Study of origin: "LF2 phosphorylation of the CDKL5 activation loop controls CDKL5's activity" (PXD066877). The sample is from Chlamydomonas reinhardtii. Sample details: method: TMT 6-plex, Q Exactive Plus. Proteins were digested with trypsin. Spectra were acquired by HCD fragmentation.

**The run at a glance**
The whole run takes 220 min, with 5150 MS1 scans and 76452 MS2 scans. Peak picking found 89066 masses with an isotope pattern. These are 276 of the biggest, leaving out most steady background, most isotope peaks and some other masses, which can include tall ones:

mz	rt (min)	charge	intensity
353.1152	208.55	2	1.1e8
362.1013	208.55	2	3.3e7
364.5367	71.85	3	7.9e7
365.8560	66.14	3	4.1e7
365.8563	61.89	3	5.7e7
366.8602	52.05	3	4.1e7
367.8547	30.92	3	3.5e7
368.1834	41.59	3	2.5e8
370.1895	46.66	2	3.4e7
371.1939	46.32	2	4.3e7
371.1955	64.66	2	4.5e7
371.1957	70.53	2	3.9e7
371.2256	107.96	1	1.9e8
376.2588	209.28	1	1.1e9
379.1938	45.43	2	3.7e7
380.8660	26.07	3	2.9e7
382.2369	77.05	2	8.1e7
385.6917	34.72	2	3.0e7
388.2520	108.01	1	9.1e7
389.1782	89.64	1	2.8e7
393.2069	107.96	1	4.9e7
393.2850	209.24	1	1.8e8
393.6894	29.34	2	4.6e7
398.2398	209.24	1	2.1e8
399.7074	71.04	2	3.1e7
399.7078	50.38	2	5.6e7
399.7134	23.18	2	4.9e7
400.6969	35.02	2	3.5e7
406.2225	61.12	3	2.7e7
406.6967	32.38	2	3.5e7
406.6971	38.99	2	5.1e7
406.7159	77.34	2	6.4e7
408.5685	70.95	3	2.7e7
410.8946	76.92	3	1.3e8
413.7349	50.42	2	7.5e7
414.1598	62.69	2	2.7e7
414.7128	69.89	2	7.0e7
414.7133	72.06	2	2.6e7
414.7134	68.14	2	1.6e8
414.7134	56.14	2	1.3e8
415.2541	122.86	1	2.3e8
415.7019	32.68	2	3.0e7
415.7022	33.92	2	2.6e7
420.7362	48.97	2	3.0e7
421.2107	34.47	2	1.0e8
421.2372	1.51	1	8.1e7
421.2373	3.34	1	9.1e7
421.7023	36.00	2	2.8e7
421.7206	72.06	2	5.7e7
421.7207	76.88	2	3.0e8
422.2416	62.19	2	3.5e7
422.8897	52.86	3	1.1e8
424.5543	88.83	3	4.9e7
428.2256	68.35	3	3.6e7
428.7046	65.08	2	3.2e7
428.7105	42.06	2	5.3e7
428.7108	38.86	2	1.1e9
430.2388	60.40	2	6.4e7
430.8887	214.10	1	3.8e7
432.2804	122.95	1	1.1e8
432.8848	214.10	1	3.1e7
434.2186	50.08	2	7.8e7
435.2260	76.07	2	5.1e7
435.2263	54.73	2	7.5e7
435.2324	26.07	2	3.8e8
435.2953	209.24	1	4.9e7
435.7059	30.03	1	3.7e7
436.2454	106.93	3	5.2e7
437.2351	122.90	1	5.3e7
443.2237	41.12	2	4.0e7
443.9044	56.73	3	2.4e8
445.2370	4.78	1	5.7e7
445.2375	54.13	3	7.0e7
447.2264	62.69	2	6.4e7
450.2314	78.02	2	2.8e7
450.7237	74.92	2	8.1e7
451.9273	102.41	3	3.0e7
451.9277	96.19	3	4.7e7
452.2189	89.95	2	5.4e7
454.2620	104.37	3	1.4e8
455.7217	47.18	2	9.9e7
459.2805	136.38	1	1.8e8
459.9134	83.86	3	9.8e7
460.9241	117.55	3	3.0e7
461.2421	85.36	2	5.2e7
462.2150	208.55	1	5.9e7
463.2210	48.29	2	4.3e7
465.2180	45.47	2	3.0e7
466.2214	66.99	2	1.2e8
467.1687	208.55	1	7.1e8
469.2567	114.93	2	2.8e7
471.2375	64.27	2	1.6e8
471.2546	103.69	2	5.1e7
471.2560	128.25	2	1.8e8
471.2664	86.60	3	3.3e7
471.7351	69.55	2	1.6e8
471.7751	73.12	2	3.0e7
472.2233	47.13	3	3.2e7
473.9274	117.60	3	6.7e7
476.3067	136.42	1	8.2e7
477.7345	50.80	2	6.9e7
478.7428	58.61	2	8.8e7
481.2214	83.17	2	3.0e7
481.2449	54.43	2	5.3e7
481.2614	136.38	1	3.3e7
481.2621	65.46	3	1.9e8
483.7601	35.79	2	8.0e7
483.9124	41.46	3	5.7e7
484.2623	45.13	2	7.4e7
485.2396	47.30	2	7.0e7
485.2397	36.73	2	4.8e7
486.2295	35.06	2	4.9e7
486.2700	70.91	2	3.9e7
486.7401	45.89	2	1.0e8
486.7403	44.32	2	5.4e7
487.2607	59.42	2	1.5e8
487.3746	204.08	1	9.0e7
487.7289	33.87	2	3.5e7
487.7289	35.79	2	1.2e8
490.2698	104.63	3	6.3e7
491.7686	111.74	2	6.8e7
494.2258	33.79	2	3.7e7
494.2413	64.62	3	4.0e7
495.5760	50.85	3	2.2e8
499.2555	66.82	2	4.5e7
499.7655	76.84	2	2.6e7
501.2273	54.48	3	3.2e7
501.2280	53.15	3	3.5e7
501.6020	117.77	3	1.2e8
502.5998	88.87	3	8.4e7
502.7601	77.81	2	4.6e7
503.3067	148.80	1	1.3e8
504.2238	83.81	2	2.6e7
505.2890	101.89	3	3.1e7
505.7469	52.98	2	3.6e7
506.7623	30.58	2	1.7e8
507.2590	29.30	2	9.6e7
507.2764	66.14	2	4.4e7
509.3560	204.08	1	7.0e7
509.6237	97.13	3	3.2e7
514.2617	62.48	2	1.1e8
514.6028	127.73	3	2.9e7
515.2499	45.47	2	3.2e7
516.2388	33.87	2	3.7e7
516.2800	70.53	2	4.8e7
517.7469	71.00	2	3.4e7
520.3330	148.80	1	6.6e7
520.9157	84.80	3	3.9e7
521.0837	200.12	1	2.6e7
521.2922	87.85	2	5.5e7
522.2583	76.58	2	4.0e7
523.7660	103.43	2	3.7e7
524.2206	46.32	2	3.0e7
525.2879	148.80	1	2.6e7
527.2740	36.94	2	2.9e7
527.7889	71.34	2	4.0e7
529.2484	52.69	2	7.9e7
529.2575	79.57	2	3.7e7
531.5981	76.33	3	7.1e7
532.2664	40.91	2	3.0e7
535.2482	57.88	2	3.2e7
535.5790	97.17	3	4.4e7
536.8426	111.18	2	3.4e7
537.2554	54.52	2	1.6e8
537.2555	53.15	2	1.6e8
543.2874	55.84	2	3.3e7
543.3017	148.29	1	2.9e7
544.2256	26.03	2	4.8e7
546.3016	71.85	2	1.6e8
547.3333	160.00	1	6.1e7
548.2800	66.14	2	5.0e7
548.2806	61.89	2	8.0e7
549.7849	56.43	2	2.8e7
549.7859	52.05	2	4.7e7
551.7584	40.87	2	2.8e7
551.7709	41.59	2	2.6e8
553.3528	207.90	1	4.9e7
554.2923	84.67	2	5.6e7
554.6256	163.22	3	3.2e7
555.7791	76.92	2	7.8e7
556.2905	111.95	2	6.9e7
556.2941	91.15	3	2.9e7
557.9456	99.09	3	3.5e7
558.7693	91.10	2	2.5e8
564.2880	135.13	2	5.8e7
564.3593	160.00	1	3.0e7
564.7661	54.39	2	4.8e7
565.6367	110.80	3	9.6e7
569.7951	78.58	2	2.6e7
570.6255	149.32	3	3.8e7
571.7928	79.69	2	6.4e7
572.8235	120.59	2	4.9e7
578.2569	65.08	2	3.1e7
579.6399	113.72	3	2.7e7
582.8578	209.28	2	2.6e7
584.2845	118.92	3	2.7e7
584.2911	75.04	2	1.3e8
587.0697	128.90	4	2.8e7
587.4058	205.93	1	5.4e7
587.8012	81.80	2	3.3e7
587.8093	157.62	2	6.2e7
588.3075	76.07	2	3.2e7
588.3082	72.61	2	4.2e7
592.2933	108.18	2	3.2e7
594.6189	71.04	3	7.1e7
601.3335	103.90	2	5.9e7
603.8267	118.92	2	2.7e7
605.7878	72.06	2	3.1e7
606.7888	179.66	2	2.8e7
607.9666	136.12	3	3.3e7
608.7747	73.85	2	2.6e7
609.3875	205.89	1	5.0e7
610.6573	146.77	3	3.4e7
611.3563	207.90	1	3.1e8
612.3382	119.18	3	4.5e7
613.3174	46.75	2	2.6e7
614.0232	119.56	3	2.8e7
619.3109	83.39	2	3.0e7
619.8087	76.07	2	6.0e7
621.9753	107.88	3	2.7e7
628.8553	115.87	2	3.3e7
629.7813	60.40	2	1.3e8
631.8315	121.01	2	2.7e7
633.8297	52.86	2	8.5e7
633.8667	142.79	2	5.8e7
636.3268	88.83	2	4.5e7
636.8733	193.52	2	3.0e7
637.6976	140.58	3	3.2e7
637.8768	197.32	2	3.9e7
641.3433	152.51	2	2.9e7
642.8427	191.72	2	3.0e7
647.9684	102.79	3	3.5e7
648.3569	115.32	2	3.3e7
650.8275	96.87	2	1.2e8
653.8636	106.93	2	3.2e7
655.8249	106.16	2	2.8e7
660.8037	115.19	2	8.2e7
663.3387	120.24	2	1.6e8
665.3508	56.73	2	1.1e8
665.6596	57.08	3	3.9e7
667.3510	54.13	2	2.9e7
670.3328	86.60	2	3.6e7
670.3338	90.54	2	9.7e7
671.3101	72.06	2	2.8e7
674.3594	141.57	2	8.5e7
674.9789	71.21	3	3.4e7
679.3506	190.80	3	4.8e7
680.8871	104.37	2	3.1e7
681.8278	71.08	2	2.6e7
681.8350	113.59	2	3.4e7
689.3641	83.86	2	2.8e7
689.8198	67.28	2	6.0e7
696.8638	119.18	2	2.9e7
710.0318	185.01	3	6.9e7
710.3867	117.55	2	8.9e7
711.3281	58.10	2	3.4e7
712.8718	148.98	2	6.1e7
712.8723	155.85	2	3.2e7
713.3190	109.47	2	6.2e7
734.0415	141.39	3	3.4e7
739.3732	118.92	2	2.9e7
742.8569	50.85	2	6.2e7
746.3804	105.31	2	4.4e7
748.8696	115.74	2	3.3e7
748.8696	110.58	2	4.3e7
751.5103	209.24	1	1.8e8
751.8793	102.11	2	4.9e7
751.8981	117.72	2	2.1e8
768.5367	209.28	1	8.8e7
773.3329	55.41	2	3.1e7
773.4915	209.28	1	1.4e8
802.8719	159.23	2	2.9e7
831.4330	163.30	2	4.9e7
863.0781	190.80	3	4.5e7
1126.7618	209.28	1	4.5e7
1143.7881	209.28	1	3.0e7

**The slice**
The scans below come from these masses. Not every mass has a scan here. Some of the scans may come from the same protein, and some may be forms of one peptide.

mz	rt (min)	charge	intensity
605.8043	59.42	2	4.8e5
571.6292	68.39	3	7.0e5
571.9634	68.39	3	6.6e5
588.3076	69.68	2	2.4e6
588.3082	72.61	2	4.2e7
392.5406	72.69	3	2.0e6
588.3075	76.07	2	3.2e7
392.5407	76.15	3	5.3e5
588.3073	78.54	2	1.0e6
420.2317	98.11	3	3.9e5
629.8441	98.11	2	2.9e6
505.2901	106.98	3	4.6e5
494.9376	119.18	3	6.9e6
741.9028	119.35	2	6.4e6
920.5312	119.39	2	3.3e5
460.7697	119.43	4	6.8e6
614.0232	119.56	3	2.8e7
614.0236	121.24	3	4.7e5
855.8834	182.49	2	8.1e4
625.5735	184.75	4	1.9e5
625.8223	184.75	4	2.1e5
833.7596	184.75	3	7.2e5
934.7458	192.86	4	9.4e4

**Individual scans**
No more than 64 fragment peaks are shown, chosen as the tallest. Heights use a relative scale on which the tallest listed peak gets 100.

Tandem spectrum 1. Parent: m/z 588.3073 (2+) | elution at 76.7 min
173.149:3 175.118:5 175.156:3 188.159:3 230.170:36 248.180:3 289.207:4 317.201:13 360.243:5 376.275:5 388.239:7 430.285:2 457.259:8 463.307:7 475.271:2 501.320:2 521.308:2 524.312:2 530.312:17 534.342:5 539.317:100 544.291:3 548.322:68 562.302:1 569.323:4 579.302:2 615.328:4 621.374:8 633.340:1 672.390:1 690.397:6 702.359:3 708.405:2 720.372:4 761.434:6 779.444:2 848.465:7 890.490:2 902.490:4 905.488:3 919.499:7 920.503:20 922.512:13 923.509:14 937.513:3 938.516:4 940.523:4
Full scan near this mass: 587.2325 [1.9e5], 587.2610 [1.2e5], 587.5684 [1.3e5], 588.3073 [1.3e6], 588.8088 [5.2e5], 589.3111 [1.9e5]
Identified fragments:
376.28,y1 +K(+229.16)
463.31,y2 +S
534.34,y3 +A
621.37,y4 +S
317.20,b1 +(+229.16)-S
388.24,b2 +A
690.40,y5-H3PO4
761.43,y6-H3PO4
457.26,b3-H3PO4
544.29,b4-H3PO4
615.33,b5-H3PO4
702.36,b6-H3PO4
289.21,a1
360.24,a2
539.32,prec-H3PO4++
579.30,prec-H2O++
230.17,tag ion
Potential peptides: {"(+229.16)-SAS(+79.97)SASK(+229.16)": "likely", "(+229.16)-SASS(+79.97)ASK(+229.16)": "unlikely"}
Too few site-determining ions to place the modification firmly.
Protein: Uncharacterized protein (CHLRE_11g477100v5, A0A2K3D8F0)

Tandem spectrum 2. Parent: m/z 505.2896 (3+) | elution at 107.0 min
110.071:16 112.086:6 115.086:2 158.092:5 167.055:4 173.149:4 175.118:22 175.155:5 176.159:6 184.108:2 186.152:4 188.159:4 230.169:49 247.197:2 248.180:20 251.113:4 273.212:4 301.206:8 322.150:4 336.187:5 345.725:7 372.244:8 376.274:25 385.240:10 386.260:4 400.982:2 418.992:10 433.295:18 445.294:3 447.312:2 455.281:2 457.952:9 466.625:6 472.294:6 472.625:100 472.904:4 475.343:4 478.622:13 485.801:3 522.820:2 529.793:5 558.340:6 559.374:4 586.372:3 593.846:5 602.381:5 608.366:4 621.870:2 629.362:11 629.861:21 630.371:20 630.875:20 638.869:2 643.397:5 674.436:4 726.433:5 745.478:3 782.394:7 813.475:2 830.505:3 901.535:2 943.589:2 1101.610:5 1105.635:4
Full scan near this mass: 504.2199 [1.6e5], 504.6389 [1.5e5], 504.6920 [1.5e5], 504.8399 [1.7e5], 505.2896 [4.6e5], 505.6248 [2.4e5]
Identified fragments: none
Potential peptides: not identified

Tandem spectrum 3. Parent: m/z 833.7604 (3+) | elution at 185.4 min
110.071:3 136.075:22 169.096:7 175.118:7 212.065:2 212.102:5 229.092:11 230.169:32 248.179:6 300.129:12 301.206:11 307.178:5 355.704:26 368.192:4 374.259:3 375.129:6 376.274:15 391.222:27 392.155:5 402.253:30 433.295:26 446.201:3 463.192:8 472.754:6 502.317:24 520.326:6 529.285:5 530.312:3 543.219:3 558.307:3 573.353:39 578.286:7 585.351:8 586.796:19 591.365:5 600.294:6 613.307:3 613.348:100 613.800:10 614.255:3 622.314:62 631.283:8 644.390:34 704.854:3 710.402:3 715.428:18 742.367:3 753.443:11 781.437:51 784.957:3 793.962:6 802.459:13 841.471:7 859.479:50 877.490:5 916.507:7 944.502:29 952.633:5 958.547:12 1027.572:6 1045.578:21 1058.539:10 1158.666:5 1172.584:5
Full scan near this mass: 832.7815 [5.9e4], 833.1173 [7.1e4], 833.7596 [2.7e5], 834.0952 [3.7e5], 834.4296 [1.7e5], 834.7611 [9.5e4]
Identified fragments:
376.27,y1 +K(+229.16)
433.30,y2 +G
600.29,y3 +S(+79.97)
742.37,y5 +AA
301.21,b1 +(+229.16)-A
402.25,b2 +T
613.35,b4 +PN
710.40,b5 +P
781.44,b6 +A
944.50,b7 +Y
1058.54,b8 +N
1172.58,b9 +N
502.32,y3-H3PO4
573.35,y4-H3PO4
644.39,y5-H3PO4
715.43,y6-H3PO4
802.46,y7-H3PO4
859.48,y8-H3PO4
958.55,y9-H3PO4
1045.58,y10-H3PO4
1158.67,y11-H3PO4
374.26,a2
585.35,a4
753.44,a6
916.51,a7
169.10,int PA
212.10,int PN
229.09,int NN
300.13,int NNA
392.16,int YNN
446.20,int NPAY
463.19,int AYNN
631.28,int PAYNNA
136.08,imm. Y
230.17,tag ion
Potential peptides: {"(+229.16)-ATPNPAYNNALSVGSAAAS(+79.97)GK(+229.16)": "confident"}
Protein: Uncharacterized protein (CHLRE_11g477100v5, A0A2K3D8F0)

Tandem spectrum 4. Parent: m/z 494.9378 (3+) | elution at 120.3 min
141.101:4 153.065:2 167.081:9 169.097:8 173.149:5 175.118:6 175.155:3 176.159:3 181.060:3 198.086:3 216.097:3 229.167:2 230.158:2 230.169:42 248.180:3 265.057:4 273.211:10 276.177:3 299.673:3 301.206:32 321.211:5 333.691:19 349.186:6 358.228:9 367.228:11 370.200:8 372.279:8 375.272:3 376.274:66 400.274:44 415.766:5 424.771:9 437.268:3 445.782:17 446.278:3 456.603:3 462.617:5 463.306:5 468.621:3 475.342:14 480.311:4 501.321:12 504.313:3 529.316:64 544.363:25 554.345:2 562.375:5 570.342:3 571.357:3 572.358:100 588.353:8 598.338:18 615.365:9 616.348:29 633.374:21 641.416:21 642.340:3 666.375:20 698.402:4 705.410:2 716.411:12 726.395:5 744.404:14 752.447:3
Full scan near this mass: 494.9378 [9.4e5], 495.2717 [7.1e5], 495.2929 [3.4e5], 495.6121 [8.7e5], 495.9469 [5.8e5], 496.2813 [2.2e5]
Identified fragments:
376.27,y1 +K(+229.16)
475.34,y2 +V
642.34,y3 +S(+79.97)
370.20,y4++ +P
301.21,b1 +(+229.16)-A
400.27,b2 +V
529.32,b3 +E
616.35,b4 +S
744.40,b5 +Q
544.36,y3-H3PO4
641.42,y4-H3PO4
321.21,y4-H3PO4++
598.34,b4-H2O
726.40,b5-H2O
273.21,a1
372.28,a2
501.32,a3
588.35,a4
716.41,a5
198.09,int SQ-H2O
216.10,int SQ
265.06,int PS(+79.97)
230.17,tag ion
Potential peptides: {"(+229.16)-AVESQPS(+79.97)VK(+229.16)": "confident"}
Protein: Uncharacterized protein (CHLRE_11g477100v5, A0A2K3D8F0)

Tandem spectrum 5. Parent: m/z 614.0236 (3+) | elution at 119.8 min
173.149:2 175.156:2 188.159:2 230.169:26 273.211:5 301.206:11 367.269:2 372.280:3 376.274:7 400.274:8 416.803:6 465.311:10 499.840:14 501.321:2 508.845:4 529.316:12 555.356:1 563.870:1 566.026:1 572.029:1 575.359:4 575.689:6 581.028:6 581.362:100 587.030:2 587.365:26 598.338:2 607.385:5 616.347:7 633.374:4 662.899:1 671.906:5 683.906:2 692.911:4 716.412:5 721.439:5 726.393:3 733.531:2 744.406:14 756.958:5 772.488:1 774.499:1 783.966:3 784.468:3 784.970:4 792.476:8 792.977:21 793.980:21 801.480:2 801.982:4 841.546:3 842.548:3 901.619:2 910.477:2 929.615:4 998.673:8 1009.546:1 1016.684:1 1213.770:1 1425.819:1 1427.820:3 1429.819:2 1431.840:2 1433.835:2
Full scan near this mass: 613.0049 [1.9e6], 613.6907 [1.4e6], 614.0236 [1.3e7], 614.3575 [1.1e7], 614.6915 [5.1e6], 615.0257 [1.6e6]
Relative to scan 4, the neutral mass is about 357.26 Da heavier. Shared peaks include scan 4's b1, b2, b3, b4, b5 and y1.
Identified fragments:
376.27,y1 +K(+229.16)
733.53,y2 +K(+229.16)
367.27,y2++
416.80,y3++ +V
301.21,b1 +(+229.16)-A
400.27,b2 +V
529.32,b3 +E
616.35,b4 +S
744.41,b5 +Q
901.62,y4-H3PO4
998.67,y5-H3PO4
499.84,y5-H3PO4++
563.87,y6-H3PO4++
1213.77,y7-H3PO4
607.39,y7-H3PO4++
671.91,y8-H3PO4++
721.44,y9-H3PO4++
598.34,b4-H2O
726.39,b5-H2O
910.48,b7-H3PO4
1009.55,b8-H3PO4
683.91,b9-H3PO4++
273.21,a1
372.28,a2
501.32,a3
716.41,a5
581.36,prec-H3PO4+++
230.17,tag ion
Potential peptides: {"(+229.16)-AVESQPS(+79.97)VK(+229.16)K(+229.16)": "confident"}
Protein: Uncharacterized protein (CHLRE_11g477100v5, A0A2K3D8F0)

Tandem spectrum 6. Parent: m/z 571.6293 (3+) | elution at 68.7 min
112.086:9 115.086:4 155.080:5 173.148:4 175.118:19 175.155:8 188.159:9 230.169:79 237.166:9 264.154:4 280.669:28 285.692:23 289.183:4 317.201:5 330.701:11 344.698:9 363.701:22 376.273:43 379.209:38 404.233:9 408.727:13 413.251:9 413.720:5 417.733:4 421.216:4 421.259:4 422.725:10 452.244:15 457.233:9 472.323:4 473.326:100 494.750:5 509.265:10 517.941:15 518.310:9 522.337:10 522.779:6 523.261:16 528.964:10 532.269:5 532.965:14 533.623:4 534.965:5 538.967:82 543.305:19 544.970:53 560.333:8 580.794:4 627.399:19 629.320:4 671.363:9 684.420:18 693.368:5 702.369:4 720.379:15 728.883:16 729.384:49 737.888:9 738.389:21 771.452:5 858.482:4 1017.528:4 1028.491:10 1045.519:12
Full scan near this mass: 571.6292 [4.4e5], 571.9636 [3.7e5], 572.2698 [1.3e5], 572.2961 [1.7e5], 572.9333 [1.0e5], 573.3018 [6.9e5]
Identified fragments:
376.27,y1 +K(+229.16)
473.33,y2 +P
237.17,y2++
285.69,y3++ +P
627.40,y4 +G
684.42,y5 +G
771.45,y6 +S
858.48,y7 +S
317.20,b1 +(+229.16)-S
404.23,b2 +S
560.33,b3 +R
280.67,b3++
344.70,b4++ +Q
543.31,b3-NH3
671.36,b4-NH3
379.21,b5-H3PO4++
422.73,b6-H3PO4++
494.75,b8-H3PO4++
1045.52,b9-H3PO4
523.26,b9-H3PO4++
538.97,prec-H3PO4+++
155.08,int GP
112.09,imm. R-NH3
230.17,tag ion
Potential peptides: {"(+229.16)-SSRQS(+79.97)SSGGPPK(+229.16)": "confident"}
Protein: Uncharacterized protein (CHLRE_03g187976v5, A0A2K3DY60)

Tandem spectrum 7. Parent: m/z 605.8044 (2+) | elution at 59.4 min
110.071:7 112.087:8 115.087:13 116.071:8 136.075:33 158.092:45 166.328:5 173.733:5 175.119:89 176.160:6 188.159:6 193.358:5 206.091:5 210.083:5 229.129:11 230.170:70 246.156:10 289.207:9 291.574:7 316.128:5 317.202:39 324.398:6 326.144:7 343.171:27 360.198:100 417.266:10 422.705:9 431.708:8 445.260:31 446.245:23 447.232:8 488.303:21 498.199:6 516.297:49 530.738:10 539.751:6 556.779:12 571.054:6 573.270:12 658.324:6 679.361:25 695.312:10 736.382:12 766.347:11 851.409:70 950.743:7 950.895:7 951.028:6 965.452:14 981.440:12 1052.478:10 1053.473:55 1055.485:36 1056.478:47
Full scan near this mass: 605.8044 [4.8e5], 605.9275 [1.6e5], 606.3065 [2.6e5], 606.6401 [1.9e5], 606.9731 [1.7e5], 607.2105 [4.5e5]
Identified fragments:
175.12,y1 +R
246.16,y2 +A
360.20,y3 +N
695.31,y6 +YGD
766.35,y7 +A
317.20,b1 +(+229.16)-S
445.26,b2 +Q
516.30,b3 +A
679.36,b4 +Y
736.38,b5 +G
851.41,b6 +D
965.45,b7 +N
158.09,y1-NH3
229.13,y2-NH3
343.17,y3-NH3
289.21,a1
417.27,a2
488.30,a3
112.09,imm. R-NH3
136.08,imm. Y
230.17,tag ion
Potential peptides: {"(+229.16)-SQAYGDNAR": "confident"}
Protein: Uncharacterized protein (CHLRE_11g477100v5, A0A2K3D8F0)

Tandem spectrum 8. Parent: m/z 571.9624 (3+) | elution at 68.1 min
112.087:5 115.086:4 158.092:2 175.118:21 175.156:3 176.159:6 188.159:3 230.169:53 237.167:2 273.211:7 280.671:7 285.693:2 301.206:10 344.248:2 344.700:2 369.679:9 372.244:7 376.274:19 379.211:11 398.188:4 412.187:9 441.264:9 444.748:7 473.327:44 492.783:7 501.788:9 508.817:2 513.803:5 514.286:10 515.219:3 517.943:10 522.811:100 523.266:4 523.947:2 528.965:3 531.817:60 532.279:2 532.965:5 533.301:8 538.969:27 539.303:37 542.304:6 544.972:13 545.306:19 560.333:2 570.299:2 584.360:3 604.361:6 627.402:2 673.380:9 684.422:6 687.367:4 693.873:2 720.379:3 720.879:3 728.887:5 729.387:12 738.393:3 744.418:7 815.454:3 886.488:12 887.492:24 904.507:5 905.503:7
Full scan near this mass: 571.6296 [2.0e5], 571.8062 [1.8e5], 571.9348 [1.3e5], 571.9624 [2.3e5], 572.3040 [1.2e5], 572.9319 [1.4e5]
Identified fragments:
376.27,y1 +K(+229.16)
473.33,y2 +P
237.17,y2++
285.69,y3++ +P
627.40,y4 +G
684.42,y5 +G
560.33,b3 +(+229.16)-SSR
280.67,b3++
344.70,b4++ +Q
379.21,b5-H3PO4++
523.27,b9-H3PO4++
538.97,prec-H3PO4+++
112.09,imm. R-NH3
230.17,tag ion
539.30,prec-H3PO4+++ 13C
Potential peptides: {"(+229.16)-SSRQS(+79.97)SSGGPPK(+229.16) as its M+1 isotope": "likely", "(+229.16)-SSRQSS(+79.97)SGGPPK(+229.16) as its M+1 isotope": "unlikely", "(+229.16)-SSRQSSS(+79.97)GGPPK(+229.16) as its M+1 isotope": "unlikely"}
Too few site-determining ions to place the modification firmly.
Protein: Uncharacterized protein (CHLRE_03g187976v5, A0A2K3DY60)

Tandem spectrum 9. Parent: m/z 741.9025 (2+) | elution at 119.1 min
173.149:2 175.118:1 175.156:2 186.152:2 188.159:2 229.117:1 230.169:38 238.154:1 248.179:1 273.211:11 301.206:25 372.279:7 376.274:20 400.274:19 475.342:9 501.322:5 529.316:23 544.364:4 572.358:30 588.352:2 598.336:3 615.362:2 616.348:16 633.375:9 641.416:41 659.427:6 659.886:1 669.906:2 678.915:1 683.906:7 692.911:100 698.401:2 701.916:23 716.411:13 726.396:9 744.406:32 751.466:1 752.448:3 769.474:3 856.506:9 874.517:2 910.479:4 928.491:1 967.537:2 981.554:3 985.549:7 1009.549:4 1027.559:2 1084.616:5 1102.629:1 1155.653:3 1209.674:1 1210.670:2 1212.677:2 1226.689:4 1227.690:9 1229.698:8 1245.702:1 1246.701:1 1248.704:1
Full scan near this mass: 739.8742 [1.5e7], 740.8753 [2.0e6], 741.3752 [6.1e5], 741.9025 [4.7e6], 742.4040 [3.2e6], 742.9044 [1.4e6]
The same neutral mass as scan 4, at another charge. Recurring here: scan 4's b1, b2, b3, b4, b5, y1 and y2.
Identified fragments:
376.27,y1 +K(+229.16)
475.34,y2 +V
301.21,b1 +(+229.16)-A
400.27,b2 +V
529.32,b3 +E
616.35,b4 +S
744.41,b5 +Q
544.36,y3-H3PO4
641.42,y4-H3PO4
769.47,y5-H3PO4
856.51,y6-H3PO4
985.55,y7-H3PO4
1084.62,y8-H3PO4
598.34,b4-H2O
726.40,b5-H2O
910.48,b7-H3PO4
1009.55,b8-H3PO4
273.21,a1
372.28,a2
501.32,a3
588.35,a4
716.41,a5
692.91,prec-H3PO4++
229.12,int VE
230.17,tag ion
Potential peptides: {"(+229.16)-AVESQPS(+79.97)VK(+229.16)": "confident"}
Protein: Uncharacterized protein (CHLRE_11g477100v5, A0A2K3D8F0)

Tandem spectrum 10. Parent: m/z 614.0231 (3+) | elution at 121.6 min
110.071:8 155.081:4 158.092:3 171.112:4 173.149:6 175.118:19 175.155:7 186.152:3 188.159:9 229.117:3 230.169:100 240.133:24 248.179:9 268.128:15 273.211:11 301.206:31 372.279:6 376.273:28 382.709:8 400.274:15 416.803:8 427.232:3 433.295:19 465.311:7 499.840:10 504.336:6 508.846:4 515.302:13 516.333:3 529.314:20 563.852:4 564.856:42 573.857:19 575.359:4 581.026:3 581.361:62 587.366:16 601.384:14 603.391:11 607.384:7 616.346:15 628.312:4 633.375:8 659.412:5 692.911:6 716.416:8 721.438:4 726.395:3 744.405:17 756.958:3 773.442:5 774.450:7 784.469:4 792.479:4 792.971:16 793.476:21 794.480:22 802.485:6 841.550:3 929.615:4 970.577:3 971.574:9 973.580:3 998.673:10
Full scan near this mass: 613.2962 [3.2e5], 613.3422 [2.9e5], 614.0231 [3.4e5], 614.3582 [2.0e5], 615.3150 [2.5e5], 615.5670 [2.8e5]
Same precursor as scan 5, but 2 min later. Shared peaks include scan 5's b1, b2, b3, b4, b5, y1 and y3++.
Identified fragments:
376.27,y1 +K(+229.16)
416.80,y3++ +VK(+229.16)
301.21,b1 +(+229.16)-A
400.27,b2 +V
529.31,b3 +E
616.35,b4 +S
744.41,b5 +Q
998.67,y5-H3PO4
499.84,y5-H3PO4++
607.38,y7-H3PO4++
721.44,y9-H3PO4++
726.40,b5-H2O
273.21,a1
372.28,a2
581.36,prec-H3PO4+++
230.17,tag ion
Potential peptides: {"(+229.16)-AVESQPS(+79.97)VK(+229.16)K(+229.16)": "confident"}
Protein: Uncharacterized protein (CHLRE_11g477100v5, A0A2K3D8F0)

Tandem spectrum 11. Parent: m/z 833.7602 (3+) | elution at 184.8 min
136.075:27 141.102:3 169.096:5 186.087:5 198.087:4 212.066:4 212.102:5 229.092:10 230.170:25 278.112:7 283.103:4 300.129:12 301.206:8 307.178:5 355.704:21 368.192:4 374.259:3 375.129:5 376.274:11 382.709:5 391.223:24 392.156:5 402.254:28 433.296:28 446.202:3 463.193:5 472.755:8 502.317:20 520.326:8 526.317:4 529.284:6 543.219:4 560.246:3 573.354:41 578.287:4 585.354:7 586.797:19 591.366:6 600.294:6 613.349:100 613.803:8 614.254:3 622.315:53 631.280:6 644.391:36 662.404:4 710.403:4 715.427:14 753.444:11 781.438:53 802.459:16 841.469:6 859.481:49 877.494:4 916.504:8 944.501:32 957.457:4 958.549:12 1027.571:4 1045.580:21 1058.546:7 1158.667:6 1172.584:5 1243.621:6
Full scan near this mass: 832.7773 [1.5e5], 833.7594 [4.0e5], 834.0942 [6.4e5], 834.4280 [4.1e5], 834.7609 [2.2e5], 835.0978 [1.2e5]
The same precursor as scan 3. Shared peaks include that scan's b5, b6, b7, b8, b9, y1, y2 and y3.
Identified fragments:
376.27,y1 +K(+229.16)
433.30,y2 +G
600.29,y3 +S(+79.97)
957.46,y8
301.21,b1 +(+229.16)-A
402.25,b2 +T
613.35,b4 +PN
710.40,b5 +P
781.44,b6 +A
944.50,b7 +Y
1058.55,b8 +N
1172.58,b9 +N
1243.62,b10 +A
502.32,y3-H3PO4
573.35,y4-H3PO4
644.39,y5-H3PO4
715.43,y6-H3PO4
802.46,y7-H3PO4
859.48,y8-H3PO4
958.55,y9-H3PO4
1045.58,y10-H3PO4
1158.67,y11-H3PO4
374.26,a2
585.35,a4
753.44,a6
916.50,a7
141.10,int PA-CO
169.10,int PA
186.09,int NA
212.10,int PN
229.09,int NN
278.11,int YN
300.13,int NNA
392.16,int YNN
446.20,int NPAY
463.19,int AYNN
560.25,int PAYNN
631.28,int PAYNNA
136.08,imm. Y
230.17,tag ion
Potential peptides: {"(+229.16)-ATPNPAYNNALSVGSAAAS(+79.97)GK(+229.16)": "confident"}
Protein: Uncharacterized protein (CHLRE_11g477100v5, A0A2K3D8F0)

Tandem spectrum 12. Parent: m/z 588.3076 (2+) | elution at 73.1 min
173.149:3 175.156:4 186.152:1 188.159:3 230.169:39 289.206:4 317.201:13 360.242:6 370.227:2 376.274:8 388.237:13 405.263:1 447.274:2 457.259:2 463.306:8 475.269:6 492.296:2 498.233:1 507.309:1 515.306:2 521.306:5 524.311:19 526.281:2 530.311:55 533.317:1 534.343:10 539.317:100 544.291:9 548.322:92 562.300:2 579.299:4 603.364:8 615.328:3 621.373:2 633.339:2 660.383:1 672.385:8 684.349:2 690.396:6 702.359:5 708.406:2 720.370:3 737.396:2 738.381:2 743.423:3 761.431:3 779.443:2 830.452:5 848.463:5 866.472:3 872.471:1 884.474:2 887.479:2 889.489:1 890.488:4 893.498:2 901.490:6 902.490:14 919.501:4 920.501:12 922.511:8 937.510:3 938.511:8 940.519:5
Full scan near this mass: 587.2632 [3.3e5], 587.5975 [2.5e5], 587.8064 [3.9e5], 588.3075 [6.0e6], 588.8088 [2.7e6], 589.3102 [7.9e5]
Identified fragments:
376.27,y1 +K(+229.16)
463.31,y2 +S
534.34,y3 +A
317.20,b1 +(+229.16)-S
388.24,b2 +A
475.27,b3 +S
603.36,y4-H3PO4
690.40,y5-H3PO4
761.43,y6-H3PO4
370.23,b2-H2O
457.26,b3-H2O
544.29,b4-H3PO4
615.33,b5-H3PO4
702.36,b6-H3PO4
289.21,a1
360.24,a2
447.27,a3
539.32,prec-H3PO4++
579.30,prec-H2O++
230.17,tag ion
Potential peptides: {"(+229.16)-SASS(+79.97)ASK(+229.16)": "probable", "(+229.16)-SASSAS(+79.97)K(+229.16)": "unlikely"}
Too few site-determining ions to place the modification firmly.
Protein: Uncharacterized protein (CHLRE_11g477100v5, A0A2K3D8F0)

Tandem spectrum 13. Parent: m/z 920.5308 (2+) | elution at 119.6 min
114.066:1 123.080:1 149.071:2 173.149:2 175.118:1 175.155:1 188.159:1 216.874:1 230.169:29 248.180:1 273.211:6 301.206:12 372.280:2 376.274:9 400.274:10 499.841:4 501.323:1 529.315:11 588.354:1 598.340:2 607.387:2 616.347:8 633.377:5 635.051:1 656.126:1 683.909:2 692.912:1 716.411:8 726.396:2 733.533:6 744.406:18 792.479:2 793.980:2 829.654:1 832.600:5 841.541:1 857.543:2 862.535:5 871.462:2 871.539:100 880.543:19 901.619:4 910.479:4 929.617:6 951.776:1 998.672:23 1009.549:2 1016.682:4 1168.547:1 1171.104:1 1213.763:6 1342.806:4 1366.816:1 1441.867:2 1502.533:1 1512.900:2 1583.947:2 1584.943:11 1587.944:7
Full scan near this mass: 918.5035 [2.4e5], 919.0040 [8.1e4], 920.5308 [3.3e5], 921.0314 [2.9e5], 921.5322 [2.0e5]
The same neutral mass as scan 10, in a different charge state, but 2 min earlier. The peaks in common include that scan's b1, b2, b3, b4, b5 and y1.
Identified fragments:
376.27,y1 +K(+229.16)
733.53,y2 +K(+229.16)
832.60,y3 +V
301.21,b1 +(+229.16)-A
400.27,b2 +V
529.32,b3 +E
616.35,b4 +S
744.41,b5 +Q
901.62,y4-H3PO4
998.67,y5-H3PO4
499.84,y5-H3PO4++
1213.76,y7-H3PO4
607.39,y7-H3PO4++
1342.81,y8-H3PO4
1441.87,y9-H3PO4
598.34,b4-H2O
726.40,b5-H2O
910.48,b7-H3PO4
1009.55,b8-H3PO4
1366.82,b9-H3PO4
683.91,b9-H3PO4++
273.21,a1
372.28,a2
501.32,a3
588.35,a4
716.41,a5
871.54,prec-H3PO4++
230.17,tag ion
Potential peptides: {"(+229.16)-AVESQPS(+79.97)VK(+229.16)K(+229.16)": "confident"}
Protein: Uncharacterized protein (CHLRE_11g477100v5, A0A2K3D8F0)

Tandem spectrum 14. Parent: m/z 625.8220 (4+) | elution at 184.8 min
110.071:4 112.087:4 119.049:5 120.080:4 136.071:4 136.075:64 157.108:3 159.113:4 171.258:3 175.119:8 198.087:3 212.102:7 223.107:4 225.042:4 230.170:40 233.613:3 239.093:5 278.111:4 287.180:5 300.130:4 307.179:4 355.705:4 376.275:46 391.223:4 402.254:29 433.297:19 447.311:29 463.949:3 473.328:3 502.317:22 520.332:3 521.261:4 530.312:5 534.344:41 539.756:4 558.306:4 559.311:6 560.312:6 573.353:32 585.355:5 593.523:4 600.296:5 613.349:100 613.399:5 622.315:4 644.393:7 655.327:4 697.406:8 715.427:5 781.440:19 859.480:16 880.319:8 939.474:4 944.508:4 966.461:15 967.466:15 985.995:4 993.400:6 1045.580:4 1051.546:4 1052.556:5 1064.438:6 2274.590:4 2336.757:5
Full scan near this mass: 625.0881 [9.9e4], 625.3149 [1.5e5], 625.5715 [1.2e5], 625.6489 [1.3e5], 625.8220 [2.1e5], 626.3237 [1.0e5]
Identified fragments:
376.28,y1 +K(+229.16)
433.30,y2 +G
600.30,y3 +S(+79.97)
402.25,b2 +(+229.16)-AT
613.35,b4 +PN
781.44,b6 +PA
944.51,b7 +Y
502.32,y3-H3PO4
573.35,y4-H3PO4
287.18,y4-H3PO4++
644.39,y5-H3PO4
715.43,y6-H3PO4
859.48,y8-H3PO4
1045.58,y10-H3PO4
585.36,a4
212.10,int PN
278.11,int YN
300.13,int NNA
136.08,imm. Y
230.17,tag ion
Potential peptides: {"(+229.16)-ATPNPAYNNALSVGSAAAS(+79.97)GK(+229.16) as its M+1 isotope": "confident"}
Protein: Uncharacterized protein (CHLRE_11g477100v5, A0A2K3D8F0)

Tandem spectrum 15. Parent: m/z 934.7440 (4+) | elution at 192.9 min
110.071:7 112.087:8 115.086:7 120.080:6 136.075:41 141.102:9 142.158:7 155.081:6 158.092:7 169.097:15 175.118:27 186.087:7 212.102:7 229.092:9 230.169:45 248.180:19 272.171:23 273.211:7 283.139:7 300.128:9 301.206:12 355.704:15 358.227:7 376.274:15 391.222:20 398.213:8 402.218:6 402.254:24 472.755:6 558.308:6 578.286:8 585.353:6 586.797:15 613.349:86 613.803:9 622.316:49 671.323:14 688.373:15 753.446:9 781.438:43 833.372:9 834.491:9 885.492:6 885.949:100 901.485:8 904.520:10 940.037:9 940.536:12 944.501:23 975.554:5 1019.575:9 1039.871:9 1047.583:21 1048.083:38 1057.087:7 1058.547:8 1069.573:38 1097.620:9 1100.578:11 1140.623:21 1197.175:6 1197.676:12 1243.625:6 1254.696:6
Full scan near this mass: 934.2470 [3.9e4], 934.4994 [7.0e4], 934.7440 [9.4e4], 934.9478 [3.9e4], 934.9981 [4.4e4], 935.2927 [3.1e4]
Identified fragments:
175.12,y1 +R
688.37,y7
901.49,y9 +NV
1069.57,y11 +PA
834.49,y15++
301.21,b1 +(+229.16)-A
402.25,b2 +T
613.35,b4 +PN
781.44,b6 +PA
944.50,b7 +Y
1058.55,b8 +N
1243.63,b10 +NA
158.09,y1-NH3
904.52,y17-H3PO4++
940.04,y18-H3PO4++
975.55,y19-H3PO4++
1047.58,y21-H3PO4++
1197.18,y24-H3PO4++
273.21,a1
585.35,a4
753.45,a6
141.10,int PA-CO
169.10,int PA
186.09,int NA
212.10,int PN
229.09,int NN
283.14,int NPA
300.13,int NNA
112.09,imm. R-NH3
136.08,imm. Y
230.17,tag ion
940.54,y18-H3PO4++ 13C
1048.08,y21-H3PO4++ 13C
1197.68,y24-H3PO4++ 13C
Potential peptides: {"(+229.16)-ATPNPAYNNALSVGSAAAS(+79.97)GK(+229.16)LAPANVSAAAVNR as its M+2 isotope": "confident"}
Protein: Uncharacterized protein (CHLRE_11g477100v5, A0A2K3D8F0)

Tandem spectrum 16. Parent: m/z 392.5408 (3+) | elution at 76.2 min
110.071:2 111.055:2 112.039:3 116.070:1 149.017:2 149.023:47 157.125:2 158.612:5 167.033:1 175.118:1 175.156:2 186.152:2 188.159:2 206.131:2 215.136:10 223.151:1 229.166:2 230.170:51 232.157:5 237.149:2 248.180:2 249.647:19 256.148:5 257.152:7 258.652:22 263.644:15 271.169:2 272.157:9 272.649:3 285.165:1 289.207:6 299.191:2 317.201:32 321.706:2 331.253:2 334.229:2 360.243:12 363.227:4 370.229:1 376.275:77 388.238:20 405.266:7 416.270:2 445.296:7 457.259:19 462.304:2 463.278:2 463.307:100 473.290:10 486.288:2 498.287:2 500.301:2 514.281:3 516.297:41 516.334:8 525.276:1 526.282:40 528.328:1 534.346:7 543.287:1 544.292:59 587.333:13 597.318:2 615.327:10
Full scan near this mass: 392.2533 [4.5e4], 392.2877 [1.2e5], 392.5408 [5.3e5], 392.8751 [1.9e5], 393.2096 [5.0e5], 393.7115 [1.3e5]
Same neutral mass as scan 12, at another charge, but 3 min later. A modification may sit on another residue here, which would move the fragments between the two sites. Shared peaks include that scan's b1, b2, y1, y2 and y3.
Identified fragments:
376.28,y1 +K(+229.16)
463.31,y2 +S
232.16,y2++
534.35,y3 +A
317.20,b1 +(+229.16)-S
388.24,b2 +A
445.30,y2-H2O
223.15,y2-H2O++
516.33,y3-H2O
370.23,b2-H2O
457.26,b3-H3PO4
544.29,b4-H3PO4
615.33,b5-H3PO4
289.21,a1
360.24,a2
230.17,tag ion
Potential peptides: {"(+229.16)-SAS(+79.97)SASK(+229.16)": "likely", "(+229.16)-SASS(+79.97)ASK(+229.16)": "unlikely"}
Too few site-determining ions to place the modification firmly.
Protein: Uncharacterized protein (CHLRE_11g477100v5, A0A2K3D8F0)

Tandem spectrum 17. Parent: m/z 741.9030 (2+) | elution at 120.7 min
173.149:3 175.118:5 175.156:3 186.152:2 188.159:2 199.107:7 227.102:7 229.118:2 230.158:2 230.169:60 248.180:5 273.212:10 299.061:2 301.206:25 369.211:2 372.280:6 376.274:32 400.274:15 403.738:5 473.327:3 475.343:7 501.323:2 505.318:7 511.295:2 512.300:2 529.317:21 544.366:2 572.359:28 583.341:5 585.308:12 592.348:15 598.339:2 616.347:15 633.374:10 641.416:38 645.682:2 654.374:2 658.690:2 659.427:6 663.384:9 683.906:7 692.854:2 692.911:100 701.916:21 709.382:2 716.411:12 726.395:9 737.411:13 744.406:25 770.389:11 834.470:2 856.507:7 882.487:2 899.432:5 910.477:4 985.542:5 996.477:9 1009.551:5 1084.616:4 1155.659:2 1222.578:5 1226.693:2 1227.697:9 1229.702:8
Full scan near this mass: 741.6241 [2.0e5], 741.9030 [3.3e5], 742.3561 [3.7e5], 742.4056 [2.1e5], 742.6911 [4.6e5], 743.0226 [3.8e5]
The same neutral mass as scan 4, in a different charge state and at about the same time. The peaks in common include that scan's b1, b2, b3, b4, b5, y1 and y2.
Identified fragments:
376.27,y1 +K(+229.16)
475.34,y2 +V
301.21,b1 +(+229.16)-A
400.27,b2 +V
529.32,b3 +E
616.35,b4 +S
744.41,b5 +Q
544.37,y3-H3PO4
641.42,y4-H3PO4
856.51,y6-H3PO4
985.54,y7-H3PO4
1084.62,y8-H3PO4
598.34,b4-H2O
726.40,b5-H2O
910.48,b7-H3PO4
1009.55,b8-H3PO4
273.21,a1
372.28,a2
501.32,a3
716.41,a5
692.91,prec-H3PO4++
229.12,int VE
230.17,tag ion
Potential peptides: {"(+229.16)-AVESQPS(+79.97)VK(+229.16)": "confident"}
Protein: Uncharacterized protein (CHLRE_11g477100v5, A0A2K3D8F0)

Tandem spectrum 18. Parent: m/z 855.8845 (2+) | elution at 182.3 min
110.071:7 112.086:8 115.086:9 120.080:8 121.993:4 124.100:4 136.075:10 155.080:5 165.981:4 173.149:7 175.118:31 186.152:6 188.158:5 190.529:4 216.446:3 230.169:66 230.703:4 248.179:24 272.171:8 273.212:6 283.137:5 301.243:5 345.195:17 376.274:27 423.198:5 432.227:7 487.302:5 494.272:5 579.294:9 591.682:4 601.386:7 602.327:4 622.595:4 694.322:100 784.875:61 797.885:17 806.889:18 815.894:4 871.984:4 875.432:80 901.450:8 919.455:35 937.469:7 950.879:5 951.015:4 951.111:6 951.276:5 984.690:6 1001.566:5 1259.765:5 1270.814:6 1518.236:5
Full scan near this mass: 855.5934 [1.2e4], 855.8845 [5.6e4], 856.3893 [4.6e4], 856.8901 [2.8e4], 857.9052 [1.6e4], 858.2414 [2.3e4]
Identified fragments:
175.12,y1 +R
494.27,y4 +FAT
345.20,b1 +(+229.16)-D
432.23,b2 +S
579.29,b3 +F
694.32,b4 +D
919.46,y9-H3PO4
806.89,prec-H3PO4++
112.09,imm. R-NH3
120.08,imm. F
230.17,tag ion
Potential peptides: {"(+229.16)-DSFDPAS(+79.97)TSFATR": "unlikely", "(+229.16)-DSFDPASTS(+79.97)FATR": "unlikely", "(+229.16)-DSFDPAST(+79.97)SFATR": "unlikely"}
Too few site-determining ions to place the modification firmly.
Protein: Uncharacterized protein (CHLRE_03g157100v5, A0A2K3DW44), if the peptide is right

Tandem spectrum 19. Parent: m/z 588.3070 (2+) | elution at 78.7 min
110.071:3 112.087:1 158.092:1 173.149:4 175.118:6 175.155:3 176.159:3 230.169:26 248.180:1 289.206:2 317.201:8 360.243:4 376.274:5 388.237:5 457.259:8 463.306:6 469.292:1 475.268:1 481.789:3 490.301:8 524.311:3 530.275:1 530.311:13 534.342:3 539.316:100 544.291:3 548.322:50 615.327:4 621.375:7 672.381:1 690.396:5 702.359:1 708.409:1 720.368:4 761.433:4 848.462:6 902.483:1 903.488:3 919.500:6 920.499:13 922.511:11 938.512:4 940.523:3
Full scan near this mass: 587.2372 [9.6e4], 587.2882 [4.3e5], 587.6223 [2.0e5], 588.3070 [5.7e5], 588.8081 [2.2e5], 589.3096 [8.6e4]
The same precursor as scan 12, but 6 min later. A modification may sit on another residue here, which would move the fragments between the two sites. The peaks in common include scan 12's b1, b2, y1, y2 and y3.
Identified fragments:
376.27,y1 +K(+229.16)
463.31,y2 +S
534.34,y3 +A
621.38,y4 +S
317.20,b1 +(+229.16)-S
388.24,b2 +A
690.40,y5-H3PO4
761.43,y6-H3PO4
457.26,b3-H3PO4
544.29,b4-H3PO4
615.33,b5-H3PO4
702.36,b6-H3PO4
289.21,a1
360.24,a2
539.32,prec-H3PO4++
230.17,tag ion
Potential peptides: {"(+229.16)-SAS(+79.97)SASK(+229.16)": "likely", "(+229.16)-SASS(+79.97)ASK(+229.16)": "unlikely"}
Too few site-determining ions to place the modification firmly.
Protein: Uncharacterized protein (CHLRE_11g477100v5, A0A2K3D8F0)

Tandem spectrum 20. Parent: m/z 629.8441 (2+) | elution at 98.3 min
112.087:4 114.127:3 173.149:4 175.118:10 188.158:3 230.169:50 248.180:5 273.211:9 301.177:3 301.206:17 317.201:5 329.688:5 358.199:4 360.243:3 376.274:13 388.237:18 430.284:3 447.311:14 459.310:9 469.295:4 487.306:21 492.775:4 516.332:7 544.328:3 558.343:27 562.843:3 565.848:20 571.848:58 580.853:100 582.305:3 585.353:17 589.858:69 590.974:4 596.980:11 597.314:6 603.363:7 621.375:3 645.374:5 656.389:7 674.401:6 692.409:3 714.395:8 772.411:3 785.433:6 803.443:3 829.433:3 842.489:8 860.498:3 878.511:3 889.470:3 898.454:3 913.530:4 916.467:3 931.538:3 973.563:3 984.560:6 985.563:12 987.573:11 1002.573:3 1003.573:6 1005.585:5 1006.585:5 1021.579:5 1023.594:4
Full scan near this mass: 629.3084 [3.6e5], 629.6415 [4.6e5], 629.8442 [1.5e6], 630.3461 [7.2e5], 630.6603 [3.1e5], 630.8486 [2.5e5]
Identified fragments:
376.27,y1 +K(+229.16)
447.31,y2 +A
301.21,b1 +(+229.16)-A
388.24,b2 +S
487.31,b3 +V
558.34,b4 +A
645.37,b5 +S
430.28,y2-NH3
516.33,y3-H3PO4
603.36,y4-H3PO4
674.40,y5-H3PO4
860.50,y7-H3PO4
469.30,b3-H2O
714.40,b6-H3PO4
785.43,b7-H3PO4
273.21,a1
360.24,a2
459.31,a3
580.85,prec-H3PO4++
230.17,tag ion
Potential peptides: {"(+229.16)-ASVASS(+79.97)AK(+229.16)": "confident"}
Protein: Uncharacterized protein (CHLRE_11g477100v5, A0A2K3D8F0)

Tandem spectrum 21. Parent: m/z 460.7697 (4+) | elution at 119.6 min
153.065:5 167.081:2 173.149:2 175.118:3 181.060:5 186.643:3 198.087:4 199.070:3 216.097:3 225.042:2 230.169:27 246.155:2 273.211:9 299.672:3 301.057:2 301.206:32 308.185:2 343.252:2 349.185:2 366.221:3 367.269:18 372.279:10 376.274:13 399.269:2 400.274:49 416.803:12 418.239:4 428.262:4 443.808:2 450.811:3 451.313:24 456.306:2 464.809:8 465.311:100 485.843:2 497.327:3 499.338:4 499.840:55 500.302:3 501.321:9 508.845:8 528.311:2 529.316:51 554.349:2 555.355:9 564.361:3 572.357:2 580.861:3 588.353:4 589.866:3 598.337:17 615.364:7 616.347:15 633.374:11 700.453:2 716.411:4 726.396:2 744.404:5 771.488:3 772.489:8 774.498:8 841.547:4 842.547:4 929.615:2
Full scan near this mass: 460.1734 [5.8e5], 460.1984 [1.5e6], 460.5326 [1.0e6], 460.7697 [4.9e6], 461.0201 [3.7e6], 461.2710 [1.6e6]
The same neutral mass as scan 5, in a different charge state and at about the same time. Recurring here: that scan's b1, b2, b3, b4, b5, y1, y2++ and y3++.
Identified fragments:
376.27,y1 +K(+229.16)
367.27,y2++ +K(+229.16)
416.80,y3++ +V
500.30,y4++ +S(+79.97)
366.22,y5+++ +P
301.21,b1 +(+229.16)-A
400.27,b2 +V
529.32,b3 +E
616.35,b4 +S
744.40,b5 +Q
451.31,y4-H3PO4++
499.84,y5-H3PO4++
598.34,b4-H2O
726.40,b5-H2O
273.21,a1
372.28,a2
501.32,a3
588.35,a4
716.41,a5
198.09,int SQ-H2O
216.10,int SQ
230.17,tag ion
Potential peptides: {"(+229.16)-AVESQPS(+79.97)VK(+229.16)K(+229.16)": "confident"}
Protein: Uncharacterized protein (CHLRE_11g477100v5, A0A2K3D8F0)

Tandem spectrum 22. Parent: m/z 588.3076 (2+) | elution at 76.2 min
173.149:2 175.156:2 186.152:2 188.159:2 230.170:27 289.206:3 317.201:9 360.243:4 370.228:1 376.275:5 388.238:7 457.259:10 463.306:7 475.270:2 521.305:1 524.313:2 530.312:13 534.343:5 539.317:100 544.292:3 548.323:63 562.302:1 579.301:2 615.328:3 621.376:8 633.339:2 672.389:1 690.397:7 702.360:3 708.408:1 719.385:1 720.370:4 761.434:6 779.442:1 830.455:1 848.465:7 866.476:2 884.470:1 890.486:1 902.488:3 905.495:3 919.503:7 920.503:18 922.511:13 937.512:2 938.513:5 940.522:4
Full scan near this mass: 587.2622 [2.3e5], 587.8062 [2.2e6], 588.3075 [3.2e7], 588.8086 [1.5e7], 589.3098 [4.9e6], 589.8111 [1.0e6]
The same precursor as scan 12, but 3 min later. A modification may sit on another residue here, which would move the fragments between the two sites. The peaks in common include that scan's b1, b2, y1, y2 and y3.
Identified fragments:
376.28,y1 +K(+229.16)
463.31,y2 +S
534.34,y3 +A
621.38,y4 +S
317.20,b1 +(+229.16)-S
388.24,b2 +A
690.40,y5-H3PO4
761.43,y6-H3PO4
370.23,b2-H2O
457.26,b3-H3PO4
544.29,b4-H3PO4
615.33,b5-H3PO4
702.36,b6-H3PO4
289.21,a1
360.24,a2
539.32,prec-H3PO4++
579.30,prec-H2O++
230.17,tag ion
Potential peptides: {"(+229.16)-SAS(+79.97)SASK(+229.16)": "likely", "(+229.16)-SASS(+79.97)ASK(+229.16)": "unlikely"}
Too few site-determining ions to place the modification firmly.
Protein: Uncharacterized protein (CHLRE_11g477100v5, A0A2K3D8F0)

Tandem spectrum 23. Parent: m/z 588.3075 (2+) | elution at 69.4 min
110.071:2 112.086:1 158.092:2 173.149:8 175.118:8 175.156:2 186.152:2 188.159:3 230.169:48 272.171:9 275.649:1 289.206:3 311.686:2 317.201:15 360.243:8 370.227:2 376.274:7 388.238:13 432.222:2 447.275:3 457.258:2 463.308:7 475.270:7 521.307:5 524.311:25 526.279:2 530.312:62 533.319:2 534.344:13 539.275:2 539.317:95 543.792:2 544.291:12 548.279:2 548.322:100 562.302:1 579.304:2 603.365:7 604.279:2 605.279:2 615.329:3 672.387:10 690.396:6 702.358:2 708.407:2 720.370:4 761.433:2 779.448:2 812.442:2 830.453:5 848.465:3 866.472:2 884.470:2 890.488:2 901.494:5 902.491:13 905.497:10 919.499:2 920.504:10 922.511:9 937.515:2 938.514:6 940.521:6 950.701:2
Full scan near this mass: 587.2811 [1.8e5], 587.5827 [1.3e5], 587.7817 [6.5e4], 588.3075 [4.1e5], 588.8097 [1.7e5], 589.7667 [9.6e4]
The same precursor as scan 12, but 4 min earlier. The peaks in common include that scan's b1, b2, b3, y1, y2 and y3.
Identified fragments:
376.27,y1 +K(+229.16)
463.31,y2 +S
534.34,y3 +A
317.20,b1 +(+229.16)-S
388.24,b2 +A
475.27,b3 +S
603.37,y4-H3PO4
690.40,y5-H3PO4
761.43,y6-H3PO4
370.23,b2-H2O
457.26,b3-H2O
544.29,b4-H3PO4
615.33,b5-H3PO4
702.36,b6-H3PO4
289.21,a1
360.24,a2
447.28,a3
539.32,prec-H3PO4++
579.30,prec-H2O++
230.17,tag ion
Potential peptides: {"(+229.16)-SASS(+79.97)ASK(+229.16)": "confident"}
Protein: Uncharacterized protein (CHLRE_11g477100v5, A0A2K3D8F0)

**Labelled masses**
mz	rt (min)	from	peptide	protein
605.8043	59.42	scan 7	(+229.16)-SQAYGDNAR	Uncharacterized protein (A0A2K3D8F0)
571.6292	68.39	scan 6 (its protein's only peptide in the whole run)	(+229.16)-SSRQS(+79.97)SSGGPPK(+229.16)	Uncharacterized protein (A0A2K3DY60) (rests on one peptide)
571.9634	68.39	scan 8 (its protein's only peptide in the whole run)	(+229.16)-SSRQS(+79.97)SSGGPPK(+229.16) as its M+1 isotope (site uncertain)	Uncharacterized protein (A0A2K3DY60) (rests on one peptide)
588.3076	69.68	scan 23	(+229.16)-SASS(+79.97)ASK(+229.16)	Uncharacterized protein (A0A2K3D8F0)
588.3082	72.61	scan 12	(+229.16)-SASS(+79.97)ASK(+229.16) (site uncertain)	Uncharacterized protein (A0A2K3D8F0)
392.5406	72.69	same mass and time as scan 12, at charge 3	(+229.16)-SASS(+79.97)ASK(+229.16) (site uncertain)	Uncharacterized protein (A0A2K3D8F0)
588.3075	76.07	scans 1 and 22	(+229.16)-SAS(+79.97)SASK(+229.16) (site uncertain)	Uncharacterized protein (A0A2K3D8F0)
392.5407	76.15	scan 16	(+229.16)-SAS(+79.97)SASK(+229.16) (site uncertain)	Uncharacterized protein (A0A2K3D8F0)
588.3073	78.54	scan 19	(+229.16)-SAS(+79.97)SASK(+229.16) (site uncertain)	Uncharacterized protein (A0A2K3D8F0)
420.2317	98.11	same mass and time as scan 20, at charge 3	(+229.16)-ASVASS(+79.97)AK(+229.16)	Uncharacterized protein (A0A2K3D8F0)
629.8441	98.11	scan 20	(+229.16)-ASVASS(+79.97)AK(+229.16)	Uncharacterized protein (A0A2K3D8F0)
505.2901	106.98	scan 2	unknown	-
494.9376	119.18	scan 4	(+229.16)-AVESQPS(+79.97)VK(+229.16)	Uncharacterized protein (A0A2K3D8F0)
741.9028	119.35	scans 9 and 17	(+229.16)-AVESQPS(+79.97)VK(+229.16)	Uncharacterized protein (A0A2K3D8F0)
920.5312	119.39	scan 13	(+229.16)-AVESQPS(+79.97)VK(+229.16)K(+229.16)	Uncharacterized protein (A0A2K3D8F0)
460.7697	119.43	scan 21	(+229.16)-AVESQPS(+79.97)VK(+229.16)K(+229.16)	Uncharacterized protein (A0A2K3D8F0)
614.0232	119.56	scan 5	(+229.16)-AVESQPS(+79.97)VK(+229.16)K(+229.16)	Uncharacterized protein (A0A2K3D8F0)
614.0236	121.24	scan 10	(+229.16)-AVESQPS(+79.97)VK(+229.16)K(+229.16)	Uncharacterized protein (A0A2K3D8F0)
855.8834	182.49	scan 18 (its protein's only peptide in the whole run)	(+229.16)-DSFDPAS(+79.97)TSFATR (only a guess)	Uncharacterized protein (A0A2K3DW44), if the peptide is right (rests on one peptide)
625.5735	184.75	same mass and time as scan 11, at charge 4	(+229.16)-ATPNPAYNNALSVGSAAAS(+79.97)GK(+229.16)	Uncharacterized protein (A0A2K3D8F0)
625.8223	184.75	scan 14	(+229.16)-ATPNPAYNNALSVGSAAAS(+79.97)GK(+229.16) as its M+1 isotope	Uncharacterized protein (A0A2K3D8F0)
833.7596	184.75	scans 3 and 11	(+229.16)-ATPNPAYNNALSVGSAAAS(+79.97)GK(+229.16)	Uncharacterized protein (A0A2K3D8F0)
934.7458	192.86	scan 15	(+229.16)-ATPNPAYNNALSVGSAAAS(+79.97)GK(+229.16)LAPANVSAAAVNR as its M+2 isotope	Uncharacterized protein (A0A2K3D8F0)

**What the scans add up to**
- Scans 1, 3, 4, 5, 7, 9, 10, 11, 12, 13, 14, 15, 16, 17, 19, 20, 21, 22 and 23: 7 peptides of Uncharacterized protein (CHLRE_11g477100v5, A0A2K3D8F0). These scans cover residues 216-230, 397-430, 469-477 and 536-545 of its 574 residues.